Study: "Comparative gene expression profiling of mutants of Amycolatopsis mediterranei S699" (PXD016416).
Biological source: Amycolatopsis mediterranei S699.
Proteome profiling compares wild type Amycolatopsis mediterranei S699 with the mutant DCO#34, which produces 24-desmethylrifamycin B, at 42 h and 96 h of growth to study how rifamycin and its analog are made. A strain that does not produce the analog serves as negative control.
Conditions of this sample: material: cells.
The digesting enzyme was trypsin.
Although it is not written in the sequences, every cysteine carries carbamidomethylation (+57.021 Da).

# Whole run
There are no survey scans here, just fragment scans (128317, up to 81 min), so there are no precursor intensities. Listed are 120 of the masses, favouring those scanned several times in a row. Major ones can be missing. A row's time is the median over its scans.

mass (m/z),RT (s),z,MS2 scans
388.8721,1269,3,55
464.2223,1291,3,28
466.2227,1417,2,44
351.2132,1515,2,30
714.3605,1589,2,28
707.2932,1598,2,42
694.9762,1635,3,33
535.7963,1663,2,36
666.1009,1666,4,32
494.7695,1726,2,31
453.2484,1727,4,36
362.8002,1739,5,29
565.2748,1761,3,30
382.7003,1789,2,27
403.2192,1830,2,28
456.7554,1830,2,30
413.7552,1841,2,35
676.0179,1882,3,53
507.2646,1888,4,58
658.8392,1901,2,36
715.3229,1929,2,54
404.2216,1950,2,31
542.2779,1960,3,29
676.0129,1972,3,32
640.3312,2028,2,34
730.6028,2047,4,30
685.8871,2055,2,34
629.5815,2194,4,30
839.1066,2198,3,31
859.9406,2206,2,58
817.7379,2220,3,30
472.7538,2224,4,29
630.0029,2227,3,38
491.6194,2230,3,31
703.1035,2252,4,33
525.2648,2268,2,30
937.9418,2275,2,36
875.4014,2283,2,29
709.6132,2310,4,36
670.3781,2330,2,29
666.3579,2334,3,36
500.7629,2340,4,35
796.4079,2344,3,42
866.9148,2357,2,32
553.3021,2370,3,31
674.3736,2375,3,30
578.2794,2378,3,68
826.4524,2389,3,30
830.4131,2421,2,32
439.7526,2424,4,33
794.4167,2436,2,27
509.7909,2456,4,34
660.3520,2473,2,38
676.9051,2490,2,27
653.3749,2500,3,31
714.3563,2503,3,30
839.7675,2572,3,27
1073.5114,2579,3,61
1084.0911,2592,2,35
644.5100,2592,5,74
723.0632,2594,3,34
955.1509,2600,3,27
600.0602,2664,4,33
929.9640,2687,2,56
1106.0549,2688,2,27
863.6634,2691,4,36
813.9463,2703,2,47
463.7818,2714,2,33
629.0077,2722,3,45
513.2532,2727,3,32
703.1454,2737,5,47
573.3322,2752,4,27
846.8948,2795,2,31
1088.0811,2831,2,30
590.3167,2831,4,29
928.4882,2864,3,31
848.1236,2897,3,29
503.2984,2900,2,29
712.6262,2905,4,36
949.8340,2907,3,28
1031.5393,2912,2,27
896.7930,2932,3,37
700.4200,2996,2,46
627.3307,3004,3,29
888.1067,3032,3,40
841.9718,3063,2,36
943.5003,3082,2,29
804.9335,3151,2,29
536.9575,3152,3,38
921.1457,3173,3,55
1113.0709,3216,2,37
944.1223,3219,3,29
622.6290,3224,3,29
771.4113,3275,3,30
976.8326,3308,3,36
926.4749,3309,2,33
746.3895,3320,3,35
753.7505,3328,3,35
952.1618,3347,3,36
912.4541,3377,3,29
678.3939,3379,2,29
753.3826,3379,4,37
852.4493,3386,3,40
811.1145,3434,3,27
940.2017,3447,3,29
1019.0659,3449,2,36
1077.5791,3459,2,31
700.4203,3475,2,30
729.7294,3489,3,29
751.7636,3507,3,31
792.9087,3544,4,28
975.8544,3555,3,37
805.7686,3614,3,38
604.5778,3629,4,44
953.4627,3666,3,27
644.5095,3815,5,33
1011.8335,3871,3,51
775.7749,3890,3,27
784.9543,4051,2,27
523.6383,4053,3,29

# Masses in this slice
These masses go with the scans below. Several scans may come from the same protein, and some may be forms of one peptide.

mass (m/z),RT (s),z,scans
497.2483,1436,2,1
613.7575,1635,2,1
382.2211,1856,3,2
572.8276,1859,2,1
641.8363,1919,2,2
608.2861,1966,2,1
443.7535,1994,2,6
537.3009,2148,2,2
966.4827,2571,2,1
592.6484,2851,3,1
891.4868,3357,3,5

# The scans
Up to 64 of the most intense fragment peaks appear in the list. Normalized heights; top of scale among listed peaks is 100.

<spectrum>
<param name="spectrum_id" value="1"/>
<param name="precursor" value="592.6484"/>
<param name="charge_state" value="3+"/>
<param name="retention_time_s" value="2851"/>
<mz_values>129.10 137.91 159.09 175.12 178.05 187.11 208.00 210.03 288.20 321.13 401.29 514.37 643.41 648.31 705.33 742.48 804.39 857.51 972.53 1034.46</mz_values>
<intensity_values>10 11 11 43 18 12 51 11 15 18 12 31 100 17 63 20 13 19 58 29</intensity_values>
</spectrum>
Fragment annotation: 643.41 -> y(5) | 705.33 -> b(8) | 972.53 -> y(8) | 175.12 -> y(1) | 514.37 -> y(4) | 1034.46 -> b(11) | 742.48 -> y(6) | 857.51 -> y(7) | 648.31 -> b(7) | 288.20 -> y(2) | 804.39 -> b(9) | 401.29 -> y(3)
Best hit: AVHAGPDGVDDVELLLR
ID confidence: high
Alternative assignments: -
Protein: DNA repair protein RecN (RAM_30900, A0A9R0UBF2)

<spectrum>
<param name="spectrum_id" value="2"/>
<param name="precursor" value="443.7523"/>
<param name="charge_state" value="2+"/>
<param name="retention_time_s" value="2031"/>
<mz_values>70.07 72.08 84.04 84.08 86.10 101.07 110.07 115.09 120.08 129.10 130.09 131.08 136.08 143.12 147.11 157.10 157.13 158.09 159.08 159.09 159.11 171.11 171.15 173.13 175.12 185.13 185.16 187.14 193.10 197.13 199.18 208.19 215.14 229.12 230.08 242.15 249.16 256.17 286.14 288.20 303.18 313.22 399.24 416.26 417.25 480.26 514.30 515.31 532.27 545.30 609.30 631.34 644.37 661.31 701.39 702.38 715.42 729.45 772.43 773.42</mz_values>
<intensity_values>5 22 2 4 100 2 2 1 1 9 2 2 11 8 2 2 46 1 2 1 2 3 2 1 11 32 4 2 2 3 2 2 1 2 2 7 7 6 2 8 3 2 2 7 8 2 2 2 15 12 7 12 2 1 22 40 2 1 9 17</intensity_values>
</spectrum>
Fragment annotation: 86.10 -> imm(L/I) | 157.13 -> a(2) | 702.38 -> y(6) | 185.13 -> b(2) | 72.08 -> imm(V) | 773.42 -> y(7) | 532.27 -> y(4) | 631.34 -> y(5) | 175.12 -> y(1) | 288.20 -> y(2) | 143.12 -> int. AV-CO | 417.25 -> y(3) | 242.15 -> int. AAV | 256.17 -> b(3) | 171.11 -> int. AV | 84.04 -> imm(E-H2O) | 399.24 -> y(3)-H2O | 158.09 -> y(1)-NH3
Best hit: LAAVDELR
ID confidence: high
Alternative assignments: -
Protein: DNA repair protein RecN (RAM_30900, A0A9R0UBF2)

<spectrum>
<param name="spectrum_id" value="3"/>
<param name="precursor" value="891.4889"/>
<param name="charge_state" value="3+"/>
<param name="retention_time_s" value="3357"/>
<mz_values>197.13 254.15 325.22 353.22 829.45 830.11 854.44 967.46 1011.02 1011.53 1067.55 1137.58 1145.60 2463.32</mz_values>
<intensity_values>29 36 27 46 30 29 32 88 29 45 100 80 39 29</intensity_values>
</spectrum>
Fragment annotation: 1067.55 -> y(19)²⁺ | 967.46 -> y(8) | 1137.58 -> y(10) | 353.22 -> int. VPVG | 1011.53 -> y(18)²⁺ 13C | 1145.60 -> y(21)²⁺ | 254.15 -> int. PVG | 854.44 -> y(15)²⁺ | 829.45 -> y(23)³⁺ | 197.13 -> int. VP | 1011.02 -> y(18)²⁺
Best hit: SVPVGVLAELSEQLIAVHGQNDQLR
ID confidence: fairly high
Alternative assignments: -
Protein: DNA repair protein RecN (RAM_30900, A0A9R0UBF2)

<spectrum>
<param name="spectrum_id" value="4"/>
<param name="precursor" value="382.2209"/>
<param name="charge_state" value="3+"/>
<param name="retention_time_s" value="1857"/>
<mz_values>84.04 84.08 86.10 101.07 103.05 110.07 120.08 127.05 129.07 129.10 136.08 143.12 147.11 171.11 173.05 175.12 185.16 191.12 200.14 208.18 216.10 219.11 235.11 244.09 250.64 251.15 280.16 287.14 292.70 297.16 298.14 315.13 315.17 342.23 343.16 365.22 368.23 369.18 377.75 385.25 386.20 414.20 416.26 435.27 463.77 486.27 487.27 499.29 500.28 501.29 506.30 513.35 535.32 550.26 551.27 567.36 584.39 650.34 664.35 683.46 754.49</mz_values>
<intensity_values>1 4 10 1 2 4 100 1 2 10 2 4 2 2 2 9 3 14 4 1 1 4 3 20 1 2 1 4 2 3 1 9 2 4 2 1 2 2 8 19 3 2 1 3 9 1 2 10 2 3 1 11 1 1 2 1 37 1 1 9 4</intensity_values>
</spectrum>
Fragment annotation: 120.08 -> imm(F) | 584.39 -> y(5) | 244.09 -> int. AGD | 385.25 -> y(3) | 191.12 -> a(2) | 513.35 -> y(4) | 499.29 -> y(10)²⁺ | 86.10 -> imm(L/I) | 315.13 -> int. AGDA | 175.12 -> y(1) | 683.46 -> y(6) | 463.77 -> y(9)²⁺ | 377.75 -> y(7)²⁺ | 143.12 -> int. AV-CO | 84.08 -> imm(K-NH3) | 754.49 -> y(7) | 219.11 -> b(2) | 342.23 -> y(6)²⁺ | 200.14 -> int. AK | 435.27 -> y(8)²⁺ | 171.11 -> int. AV | 368.23 -> y(3)-NH3 | 343.16 -> int. GDAV | 129.07 -> int. AG | 173.05 -> int. GD | 292.70 -> y(5)²⁺ | 567.36 -> y(5)-NH3 | 101.07 -> int. AG-CO
Best hit: FAGDAVAKPLR
ID confidence: high
Alternative assignments: -
Protein: DNA repair protein RecN (RAM_30900, A0A9R0UBF2)

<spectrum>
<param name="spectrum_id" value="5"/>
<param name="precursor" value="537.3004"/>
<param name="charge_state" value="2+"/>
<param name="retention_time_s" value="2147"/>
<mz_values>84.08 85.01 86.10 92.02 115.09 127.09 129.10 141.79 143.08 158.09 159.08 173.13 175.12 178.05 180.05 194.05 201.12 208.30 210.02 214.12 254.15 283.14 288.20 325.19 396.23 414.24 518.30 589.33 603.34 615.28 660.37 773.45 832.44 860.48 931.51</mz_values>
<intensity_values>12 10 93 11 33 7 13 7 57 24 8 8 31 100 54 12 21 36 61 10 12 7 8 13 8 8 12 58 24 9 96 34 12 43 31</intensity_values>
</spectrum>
Fragment annotation: 660.37 -> y(6) | 86.10 -> imm(L/I) | 589.33 -> y(5) | 143.08 -> b(2) | 860.48 -> y(8) | 773.45 -> y(7) | 115.09 -> a(2) | 175.12 -> y(1) | 931.51 -> y(9) | 201.12 -> int. SL | 518.30 -> y(4) | 214.12 -> b(3) | 159.08 -> int. AS | 414.24 -> b(5) | 173.13 -> int. SL-CO | 396.23 -> b(5)-H2O | 283.14 -> b(4)-H2O
Best hit: AAASLAAEITR
ID confidence: high
Alternative assignments: -
Protein: DNA repair protein RecN (RAM_30900, A0A9R0UBF2)

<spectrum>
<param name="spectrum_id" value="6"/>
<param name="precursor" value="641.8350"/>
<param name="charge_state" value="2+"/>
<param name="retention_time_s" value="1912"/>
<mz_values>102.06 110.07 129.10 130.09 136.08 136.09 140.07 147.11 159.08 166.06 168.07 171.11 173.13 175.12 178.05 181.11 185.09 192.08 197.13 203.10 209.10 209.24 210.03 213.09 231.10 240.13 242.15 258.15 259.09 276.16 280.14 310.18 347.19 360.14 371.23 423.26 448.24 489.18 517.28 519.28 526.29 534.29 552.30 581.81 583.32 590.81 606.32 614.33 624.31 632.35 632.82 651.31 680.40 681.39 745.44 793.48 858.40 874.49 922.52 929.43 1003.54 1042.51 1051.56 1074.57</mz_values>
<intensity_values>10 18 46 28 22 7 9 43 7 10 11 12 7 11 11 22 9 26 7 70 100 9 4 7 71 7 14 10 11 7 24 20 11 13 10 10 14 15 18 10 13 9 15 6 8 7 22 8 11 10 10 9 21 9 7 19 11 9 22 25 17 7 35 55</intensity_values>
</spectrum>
Fragment annotation: 209.10 -> b(2) | 1074.57 -> y(10) | 129.10 -> y(1)-H2O | 147.11 -> y(1) | 130.09 -> y(1)-NH3 | 280.14 -> b(3) | 606.32 -> y(11)²⁺ | 181.11 -> a(2) | 110.07 -> imm(H) | 1003.54 -> y(9) | 448.24 -> y(4) | 347.19 -> y(3) | 519.28 -> y(5) | 102.06 -> imm(E) | 258.15 -> y(2)-H2O | 632.82 -> precursor-H2O²⁺ | 651.31 -> b(6) | 874.49 -> y(8) | 276.16 -> y(2) | 745.44 -> y(7)
Best hit: AHAEELLATAEK
ID confidence: high
Alternative assignments: -
Protein: DNA repair protein RecN (RAM_30900, A0A9R0UBF2)
Apparently also in the isolation window: VAALAEDNPEVR (2+), giving 171.11 -> b(2) | 175.12 -> y(1) | 242.15 -> b(3) | 614.33 -> y(5) | 858.40 -> y(7) | 929.43 -> y(8) | 1042.51 -> y(9)

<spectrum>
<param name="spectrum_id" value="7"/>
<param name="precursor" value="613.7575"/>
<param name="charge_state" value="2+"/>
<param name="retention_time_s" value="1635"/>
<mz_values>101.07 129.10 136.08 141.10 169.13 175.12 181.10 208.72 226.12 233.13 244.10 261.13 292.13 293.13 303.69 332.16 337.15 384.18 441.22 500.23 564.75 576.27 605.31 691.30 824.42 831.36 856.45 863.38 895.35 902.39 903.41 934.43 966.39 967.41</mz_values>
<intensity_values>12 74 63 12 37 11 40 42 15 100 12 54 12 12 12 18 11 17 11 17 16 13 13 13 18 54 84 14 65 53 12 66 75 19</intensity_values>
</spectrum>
Fragment annotation: 233.13 -> a(2) | 966.39 -> y(9) | 895.35 -> y(8) | 261.13 -> b(2) | 831.36 -> y(8)-CH4SO | 902.39 -> y(9)-CH4SO | 332.16 -> b(3) | 576.27 -> y(5) | 691.30 -> y(6) | 175.12 -> y(1) | 337.15 -> y(6)-H2O²⁺
Best hit: M(+15.99)LAGM(+15.99)DNETGR
ID confidence: fairly high
Alternative assignments: -
Protein: DNA repair protein RecN (RAM_30900, A0A9R0UBF2)

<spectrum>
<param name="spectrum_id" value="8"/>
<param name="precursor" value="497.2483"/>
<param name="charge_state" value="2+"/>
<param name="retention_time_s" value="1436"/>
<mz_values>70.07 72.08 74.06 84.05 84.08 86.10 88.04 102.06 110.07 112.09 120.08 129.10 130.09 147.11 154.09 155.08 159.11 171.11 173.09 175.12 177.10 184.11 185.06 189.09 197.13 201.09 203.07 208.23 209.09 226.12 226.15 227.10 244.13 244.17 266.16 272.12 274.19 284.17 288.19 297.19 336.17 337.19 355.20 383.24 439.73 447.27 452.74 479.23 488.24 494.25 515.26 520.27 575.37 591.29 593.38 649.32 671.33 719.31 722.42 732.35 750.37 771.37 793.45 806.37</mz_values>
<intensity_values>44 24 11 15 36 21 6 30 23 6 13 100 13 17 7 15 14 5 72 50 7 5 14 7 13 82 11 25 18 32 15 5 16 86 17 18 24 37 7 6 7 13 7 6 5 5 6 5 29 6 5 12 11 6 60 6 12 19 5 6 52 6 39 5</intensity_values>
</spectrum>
Fragment annotation: 129.10 -> y(1)-H2O | 244.17 -> y(2) | 750.37 -> y(6) | 70.07 -> imm(P) | 84.08 -> imm(K-NH3) | 226.12 -> b(2)-H2O | 102.06 -> imm(E) | 488.24 -> precursor-H2O²⁺ | 147.11 -> y(1) | 244.13 -> b(2) | 84.05 -> imm(E-H2O) | 226.15 -> y(2)-H2O | 130.09 -> y(1)-NH3 | 120.08 -> imm(F) | 520.27 -> y(4) | 74.06 -> imm(T) | 355.20 -> y(3)-H2O | 649.32 -> y(5) | 88.04 -> a(1) | 732.35 -> y(6)-H2O | 227.10 -> b(2)-NH3 | 439.73 -> y(7)²⁺
Best hit: DKTEFEPK
ID confidence: fairly high
Alternative assignments: -
Protein: DNA repair protein RecN (RAM_30900, A0A9R0UBF2)
Apparently also in the isolation window: AEAEPLVHK (2+), giving 201.09 -> b(2) | 272.12 -> b(3) | 284.17 -> y(2) | 383.24 -> y(3) | 593.38 -> y(5) | 722.42 -> y(6) | 793.45 -> y(7)

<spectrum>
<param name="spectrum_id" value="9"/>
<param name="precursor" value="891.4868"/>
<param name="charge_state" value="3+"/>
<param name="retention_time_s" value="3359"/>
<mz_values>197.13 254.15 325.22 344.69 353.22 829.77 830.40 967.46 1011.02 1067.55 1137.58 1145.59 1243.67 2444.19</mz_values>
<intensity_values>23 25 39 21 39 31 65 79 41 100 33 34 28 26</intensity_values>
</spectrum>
Same precursor as scan 3 and at about the same time. Shared peaks include scan 3's y(8), y(10), y(18)²⁺, y(19)²⁺ and y(21)²⁺.
Fragment annotation: 1067.55 -> y(19)²⁺ | 967.46 -> y(8) | 830.40 -> y(7) | 1011.02 -> y(18)²⁺ | 1145.59 -> y(21)²⁺ | 1137.58 -> y(10) | 1243.67 -> y(23)²⁺ | 254.15 -> int. PVG | 197.13 -> int. VP
Best hit: SVPVGVLAELSEQLIAVHGQNDQLR
ID confidence: fairly high
Alternative assignments: -
Protein: DNA repair protein RecN (RAM_30900, A0A9R0UBF2)

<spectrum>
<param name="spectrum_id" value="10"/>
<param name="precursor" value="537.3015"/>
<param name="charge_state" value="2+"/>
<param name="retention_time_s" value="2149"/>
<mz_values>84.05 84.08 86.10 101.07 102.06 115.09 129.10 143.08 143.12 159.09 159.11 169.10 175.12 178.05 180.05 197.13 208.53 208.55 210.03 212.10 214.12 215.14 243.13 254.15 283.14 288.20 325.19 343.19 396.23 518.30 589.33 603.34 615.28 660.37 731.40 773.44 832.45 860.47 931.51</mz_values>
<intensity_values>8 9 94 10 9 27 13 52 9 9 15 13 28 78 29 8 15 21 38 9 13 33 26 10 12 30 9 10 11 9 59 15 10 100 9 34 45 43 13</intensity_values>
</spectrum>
The same precursor as scan 5 and at about the same time. Shared peaks include that scan's b(3), y(1), y(4), y(5), y(6), y(7), y(8) and y(9).
Fragment annotation: 660.37 -> y(6) | 86.10 -> imm(L/I) | 589.33 -> y(5) | 143.08 -> b(2) | 860.47 -> y(8) | 773.44 -> y(7) | 215.14 -> int. IT | 175.12 -> y(1) | 115.09 -> a(2) | 243.13 -> int. EI | 931.51 -> y(9) | 214.12 -> b(3) | 283.14 -> b(4)-H2O | 396.23 -> b(5)-H2O | 343.19 -> int. AASL | 102.06 -> imm(E) | 518.30 -> y(4) | 197.13 -> int. IT-H2O | 84.05 -> imm(E-H2O)
Best hit: AAASLAAEITR
ID confidence: high
Alternative assignments: -
Protein: DNA repair protein RecN (RAM_30900, A0A9R0UBF2)

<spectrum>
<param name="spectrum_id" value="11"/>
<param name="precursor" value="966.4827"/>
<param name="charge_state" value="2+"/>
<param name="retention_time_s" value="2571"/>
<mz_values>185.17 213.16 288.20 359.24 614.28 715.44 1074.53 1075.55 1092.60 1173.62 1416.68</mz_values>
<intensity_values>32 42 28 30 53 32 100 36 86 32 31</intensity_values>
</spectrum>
Fragment annotation: 1074.53 -> y(10) | 213.16 -> b(2) | 715.44 -> y(7) | 185.17 -> a(2) | 1173.62 -> y(11) | 1416.68 -> y(14) | 359.24 -> y(3) | 288.20 -> y(2)
Best hit: IVTDSGADVDEDGSVIALR
ID confidence: fairly high
Alternative assignments: -
Protein: DNA repair protein RecN (RAM_30900, A0A9R0UBF2)

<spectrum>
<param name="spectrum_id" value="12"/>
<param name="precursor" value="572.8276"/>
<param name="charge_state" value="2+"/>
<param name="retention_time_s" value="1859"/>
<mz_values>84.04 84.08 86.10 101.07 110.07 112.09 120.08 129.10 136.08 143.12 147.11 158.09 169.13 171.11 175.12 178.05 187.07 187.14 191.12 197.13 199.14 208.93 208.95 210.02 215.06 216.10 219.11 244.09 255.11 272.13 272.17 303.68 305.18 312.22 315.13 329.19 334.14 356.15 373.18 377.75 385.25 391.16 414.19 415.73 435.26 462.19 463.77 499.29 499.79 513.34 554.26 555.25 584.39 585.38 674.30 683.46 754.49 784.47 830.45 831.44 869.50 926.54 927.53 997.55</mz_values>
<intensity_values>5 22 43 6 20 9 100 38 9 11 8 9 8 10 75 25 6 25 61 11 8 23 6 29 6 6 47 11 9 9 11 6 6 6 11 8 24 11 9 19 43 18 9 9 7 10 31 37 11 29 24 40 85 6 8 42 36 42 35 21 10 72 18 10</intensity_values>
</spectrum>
Same neutral mass as scan 4, at another charge and at about the same time. The peaks in common include that scan's y(4), y(5), y(6), y(7), y(7)²⁺, y(8)²⁺, y(9)²⁺ and y(10)²⁺.
Fragment annotation: 120.08 -> imm(F) | 584.39 -> y(5) | 175.12 -> y(1) | 926.54 -> y(9) | 191.12 -> a(2) | 219.11 -> b(2) | 86.10 -> imm(L/I) | 385.25 -> y(3) | 683.46 -> y(6) | 499.29 -> y(10)²⁺ | 754.49 -> y(7) | 463.77 -> y(9)²⁺ | 513.34 -> y(4) | 84.08 -> imm(K-NH3) | 377.75 -> y(7)²⁺ | 391.16 -> b(4) | 244.09 -> int. AGD | 143.12 -> int. AV-CO | 315.13 -> int. AGDA | 462.19 -> b(5) | 171.11 -> int. AV | 158.09 -> y(1)-NH3 | 112.09 -> imm(R-NH3) | 435.26 -> y(8)²⁺ | 187.07 -> int. DA
Best hit: FAGDAVAKPLR
ID confidence: high
Alternative assignments: -
Protein: DNA repair protein RecN (RAM_30900, A0A9R0UBF2)

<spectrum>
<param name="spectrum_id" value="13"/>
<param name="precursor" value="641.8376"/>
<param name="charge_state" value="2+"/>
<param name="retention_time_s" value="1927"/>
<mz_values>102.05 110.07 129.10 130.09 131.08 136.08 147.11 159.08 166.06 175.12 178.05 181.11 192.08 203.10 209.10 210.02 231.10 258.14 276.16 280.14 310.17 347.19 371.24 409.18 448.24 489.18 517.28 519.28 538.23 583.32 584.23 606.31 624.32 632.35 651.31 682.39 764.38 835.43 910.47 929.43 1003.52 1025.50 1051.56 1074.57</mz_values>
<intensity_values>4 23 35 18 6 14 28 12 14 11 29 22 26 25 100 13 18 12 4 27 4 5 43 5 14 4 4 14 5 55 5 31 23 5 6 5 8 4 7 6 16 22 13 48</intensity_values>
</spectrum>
Same precursor as scan 6 and at about the same time. Shared peaks include scan 6's y(1), y(2), y(3), y(4), y(5), y(9), y(10) and y(11)²⁺.
Fragment annotation: 209.10 -> b(2) | 1074.57 -> y(10) | 129.10 -> y(1)-H2O | 606.31 -> y(11)²⁺ | 147.11 -> y(1) | 280.14 -> b(3) | 110.07 -> imm(H) | 181.11 -> a(2) | 130.09 -> y(1)-NH3 | 1003.52 -> y(9) | 519.28 -> y(5) | 448.24 -> y(4) | 258.14 -> y(2)-H2O | 764.38 -> b(7) | 651.31 -> b(6) | 632.35 -> y(6) | 347.19 -> y(3) | 409.18 -> b(4) | 538.23 -> b(5) | 835.43 -> b(8) | 102.05 -> imm(E) | 276.16 -> y(2)
Best hit: AHAEELLATAEK
ID confidence: high
Alternative assignments: -
Protein: DNA repair protein RecN (RAM_30900, A0A9R0UBF2)

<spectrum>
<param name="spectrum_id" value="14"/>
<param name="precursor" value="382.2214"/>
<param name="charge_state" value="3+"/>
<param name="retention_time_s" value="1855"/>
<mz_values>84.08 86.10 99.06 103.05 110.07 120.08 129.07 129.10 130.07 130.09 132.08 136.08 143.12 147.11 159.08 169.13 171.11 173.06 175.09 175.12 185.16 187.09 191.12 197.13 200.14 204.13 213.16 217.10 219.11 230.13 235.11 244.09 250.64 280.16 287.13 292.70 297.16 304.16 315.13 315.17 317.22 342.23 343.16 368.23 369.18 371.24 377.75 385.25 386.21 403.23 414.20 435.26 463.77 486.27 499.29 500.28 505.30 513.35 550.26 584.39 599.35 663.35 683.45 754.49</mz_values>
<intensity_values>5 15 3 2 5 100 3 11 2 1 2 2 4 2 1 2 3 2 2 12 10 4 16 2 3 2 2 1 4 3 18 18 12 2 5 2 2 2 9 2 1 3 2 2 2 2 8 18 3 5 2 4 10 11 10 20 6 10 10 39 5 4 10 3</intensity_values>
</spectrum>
The same precursor as scan 4 and at about the same time. Recurring here: that scan's y(5)²⁺, y(6), y(6)²⁺, y(7), y(7)²⁺, y(8)²⁺, y(9)²⁺ and y(10)²⁺.
Fragment annotation: 120.08 -> imm(F) | 584.39 -> y(5) | 385.25 -> y(3) | 244.09 -> int. AGD | 191.12 -> a(2) | 86.10 -> imm(L/I) | 175.12 -> y(1) | 463.77 -> y(9)²⁺ | 683.45 -> y(6) | 499.29 -> y(10)²⁺ | 513.35 -> y(4) | 315.13 -> int. AGDA | 377.75 -> y(7)²⁺ | 84.08 -> imm(K-NH3) | 143.12 -> int. AV-CO | 219.11 -> b(2) | 435.26 -> y(8)²⁺ | 754.49 -> y(7) | 342.23 -> y(6)²⁺ | 200.14 -> int. AK | 129.07 -> int. AG | 171.11 -> int. AV | 368.23 -> y(3)-NH3 | 173.06 -> int. GD | 292.70 -> y(5)²⁺ | 343.16 -> int. GDAV
Best hit: FAGDAVAKPLR
ID confidence: high
Alternative assignments: -
Protein: DNA repair protein RecN (RAM_30900, A0A9R0UBF2)

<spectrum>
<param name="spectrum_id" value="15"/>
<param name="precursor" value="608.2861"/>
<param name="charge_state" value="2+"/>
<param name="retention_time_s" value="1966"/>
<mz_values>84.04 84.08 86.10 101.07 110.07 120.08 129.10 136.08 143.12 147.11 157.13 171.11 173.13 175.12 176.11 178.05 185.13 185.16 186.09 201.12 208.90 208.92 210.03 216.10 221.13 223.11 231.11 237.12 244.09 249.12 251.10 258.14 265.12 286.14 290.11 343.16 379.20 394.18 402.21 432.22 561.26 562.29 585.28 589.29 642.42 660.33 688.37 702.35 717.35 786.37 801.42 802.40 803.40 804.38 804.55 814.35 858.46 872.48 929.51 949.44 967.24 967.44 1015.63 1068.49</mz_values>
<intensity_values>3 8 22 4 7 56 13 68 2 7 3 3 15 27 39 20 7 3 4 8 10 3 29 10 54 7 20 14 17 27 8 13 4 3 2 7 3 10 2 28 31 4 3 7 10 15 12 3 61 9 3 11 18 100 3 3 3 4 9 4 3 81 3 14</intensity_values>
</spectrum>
Fragment annotation: 804.38 -> y(8) | 967.44 -> y(9) | 136.08 -> imm(Y) | 717.35 -> y(7) | 120.08 -> imm(F) | 221.13 -> a(2) | 561.26 -> y(5) | 432.22 -> y(4) | 175.12 -> y(1) | 249.12 -> b(2) | 231.11 -> b(2)-H2O | 660.33 -> y(6) | 237.12 -> int. TY-CO | 1068.49 -> y(10) | 394.18 -> b(3)-H2O | 786.37 -> y(8)-H2O | 251.10 -> int. YS | 223.11 -> int. YS-CO | 343.16 -> int. GVEG | 265.12 -> int. TY | 949.44 -> y(9)-H2O | 84.04 -> imm(E-H2O) | 286.14 -> int. GVE
Best hit: FTYSGVEGAER
ID confidence: high
Alternative assignments: -
Protein: DNA repair protein RecN (RAM_30900, A0A9R0UBF2)

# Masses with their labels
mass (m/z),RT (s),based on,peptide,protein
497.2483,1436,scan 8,DKTEFEPK,DNA repair protein RecN (A0A9R0UBF2)
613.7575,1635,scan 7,M(+15.99)LAGM(+15.99)DNETGR,DNA repair protein RecN (A0A9R0UBF2)
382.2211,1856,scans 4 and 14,FAGDAVAKPLR,DNA repair protein RecN (A0A9R0UBF2)
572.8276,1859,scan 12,FAGDAVAKPLR,DNA repair protein RecN (A0A9R0UBF2)
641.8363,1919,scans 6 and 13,AHAEELLATAEK,DNA repair protein RecN (A0A9R0UBF2)
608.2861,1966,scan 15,FTYSGVEGAER,DNA repair protein RecN (A0A9R0UBF2)
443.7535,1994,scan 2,LAAVDELR,DNA repair protein RecN (A0A9R0UBF2)
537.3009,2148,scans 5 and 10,AAASLAAEITR,DNA repair protein RecN (A0A9R0UBF2)
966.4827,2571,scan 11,IVTDSGADVDEDGSVIALR,DNA repair protein RecN (A0A9R0UBF2)
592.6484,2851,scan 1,AVHAGPDGVDDVELLLR,DNA repair protein RecN (A0A9R0UBF2)
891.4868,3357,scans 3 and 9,SVPVGVLAELSEQLIAVHGQNDQLR,DNA repair protein RecN (A0A9R0UBF2)

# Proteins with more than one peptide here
- Scans 1, 2, 3, 4, 5, 6, 7, 8, 9, 10, 11, 12, 13, 14 and 15: 10 peptides of DNA repair protein RecN (RAM_30900, A0A9R0UBF2). These scans cover residues 68-97, 113-137, 151-161, 221-228, 378-388, 423-439 and 555-585 of its 593 residues.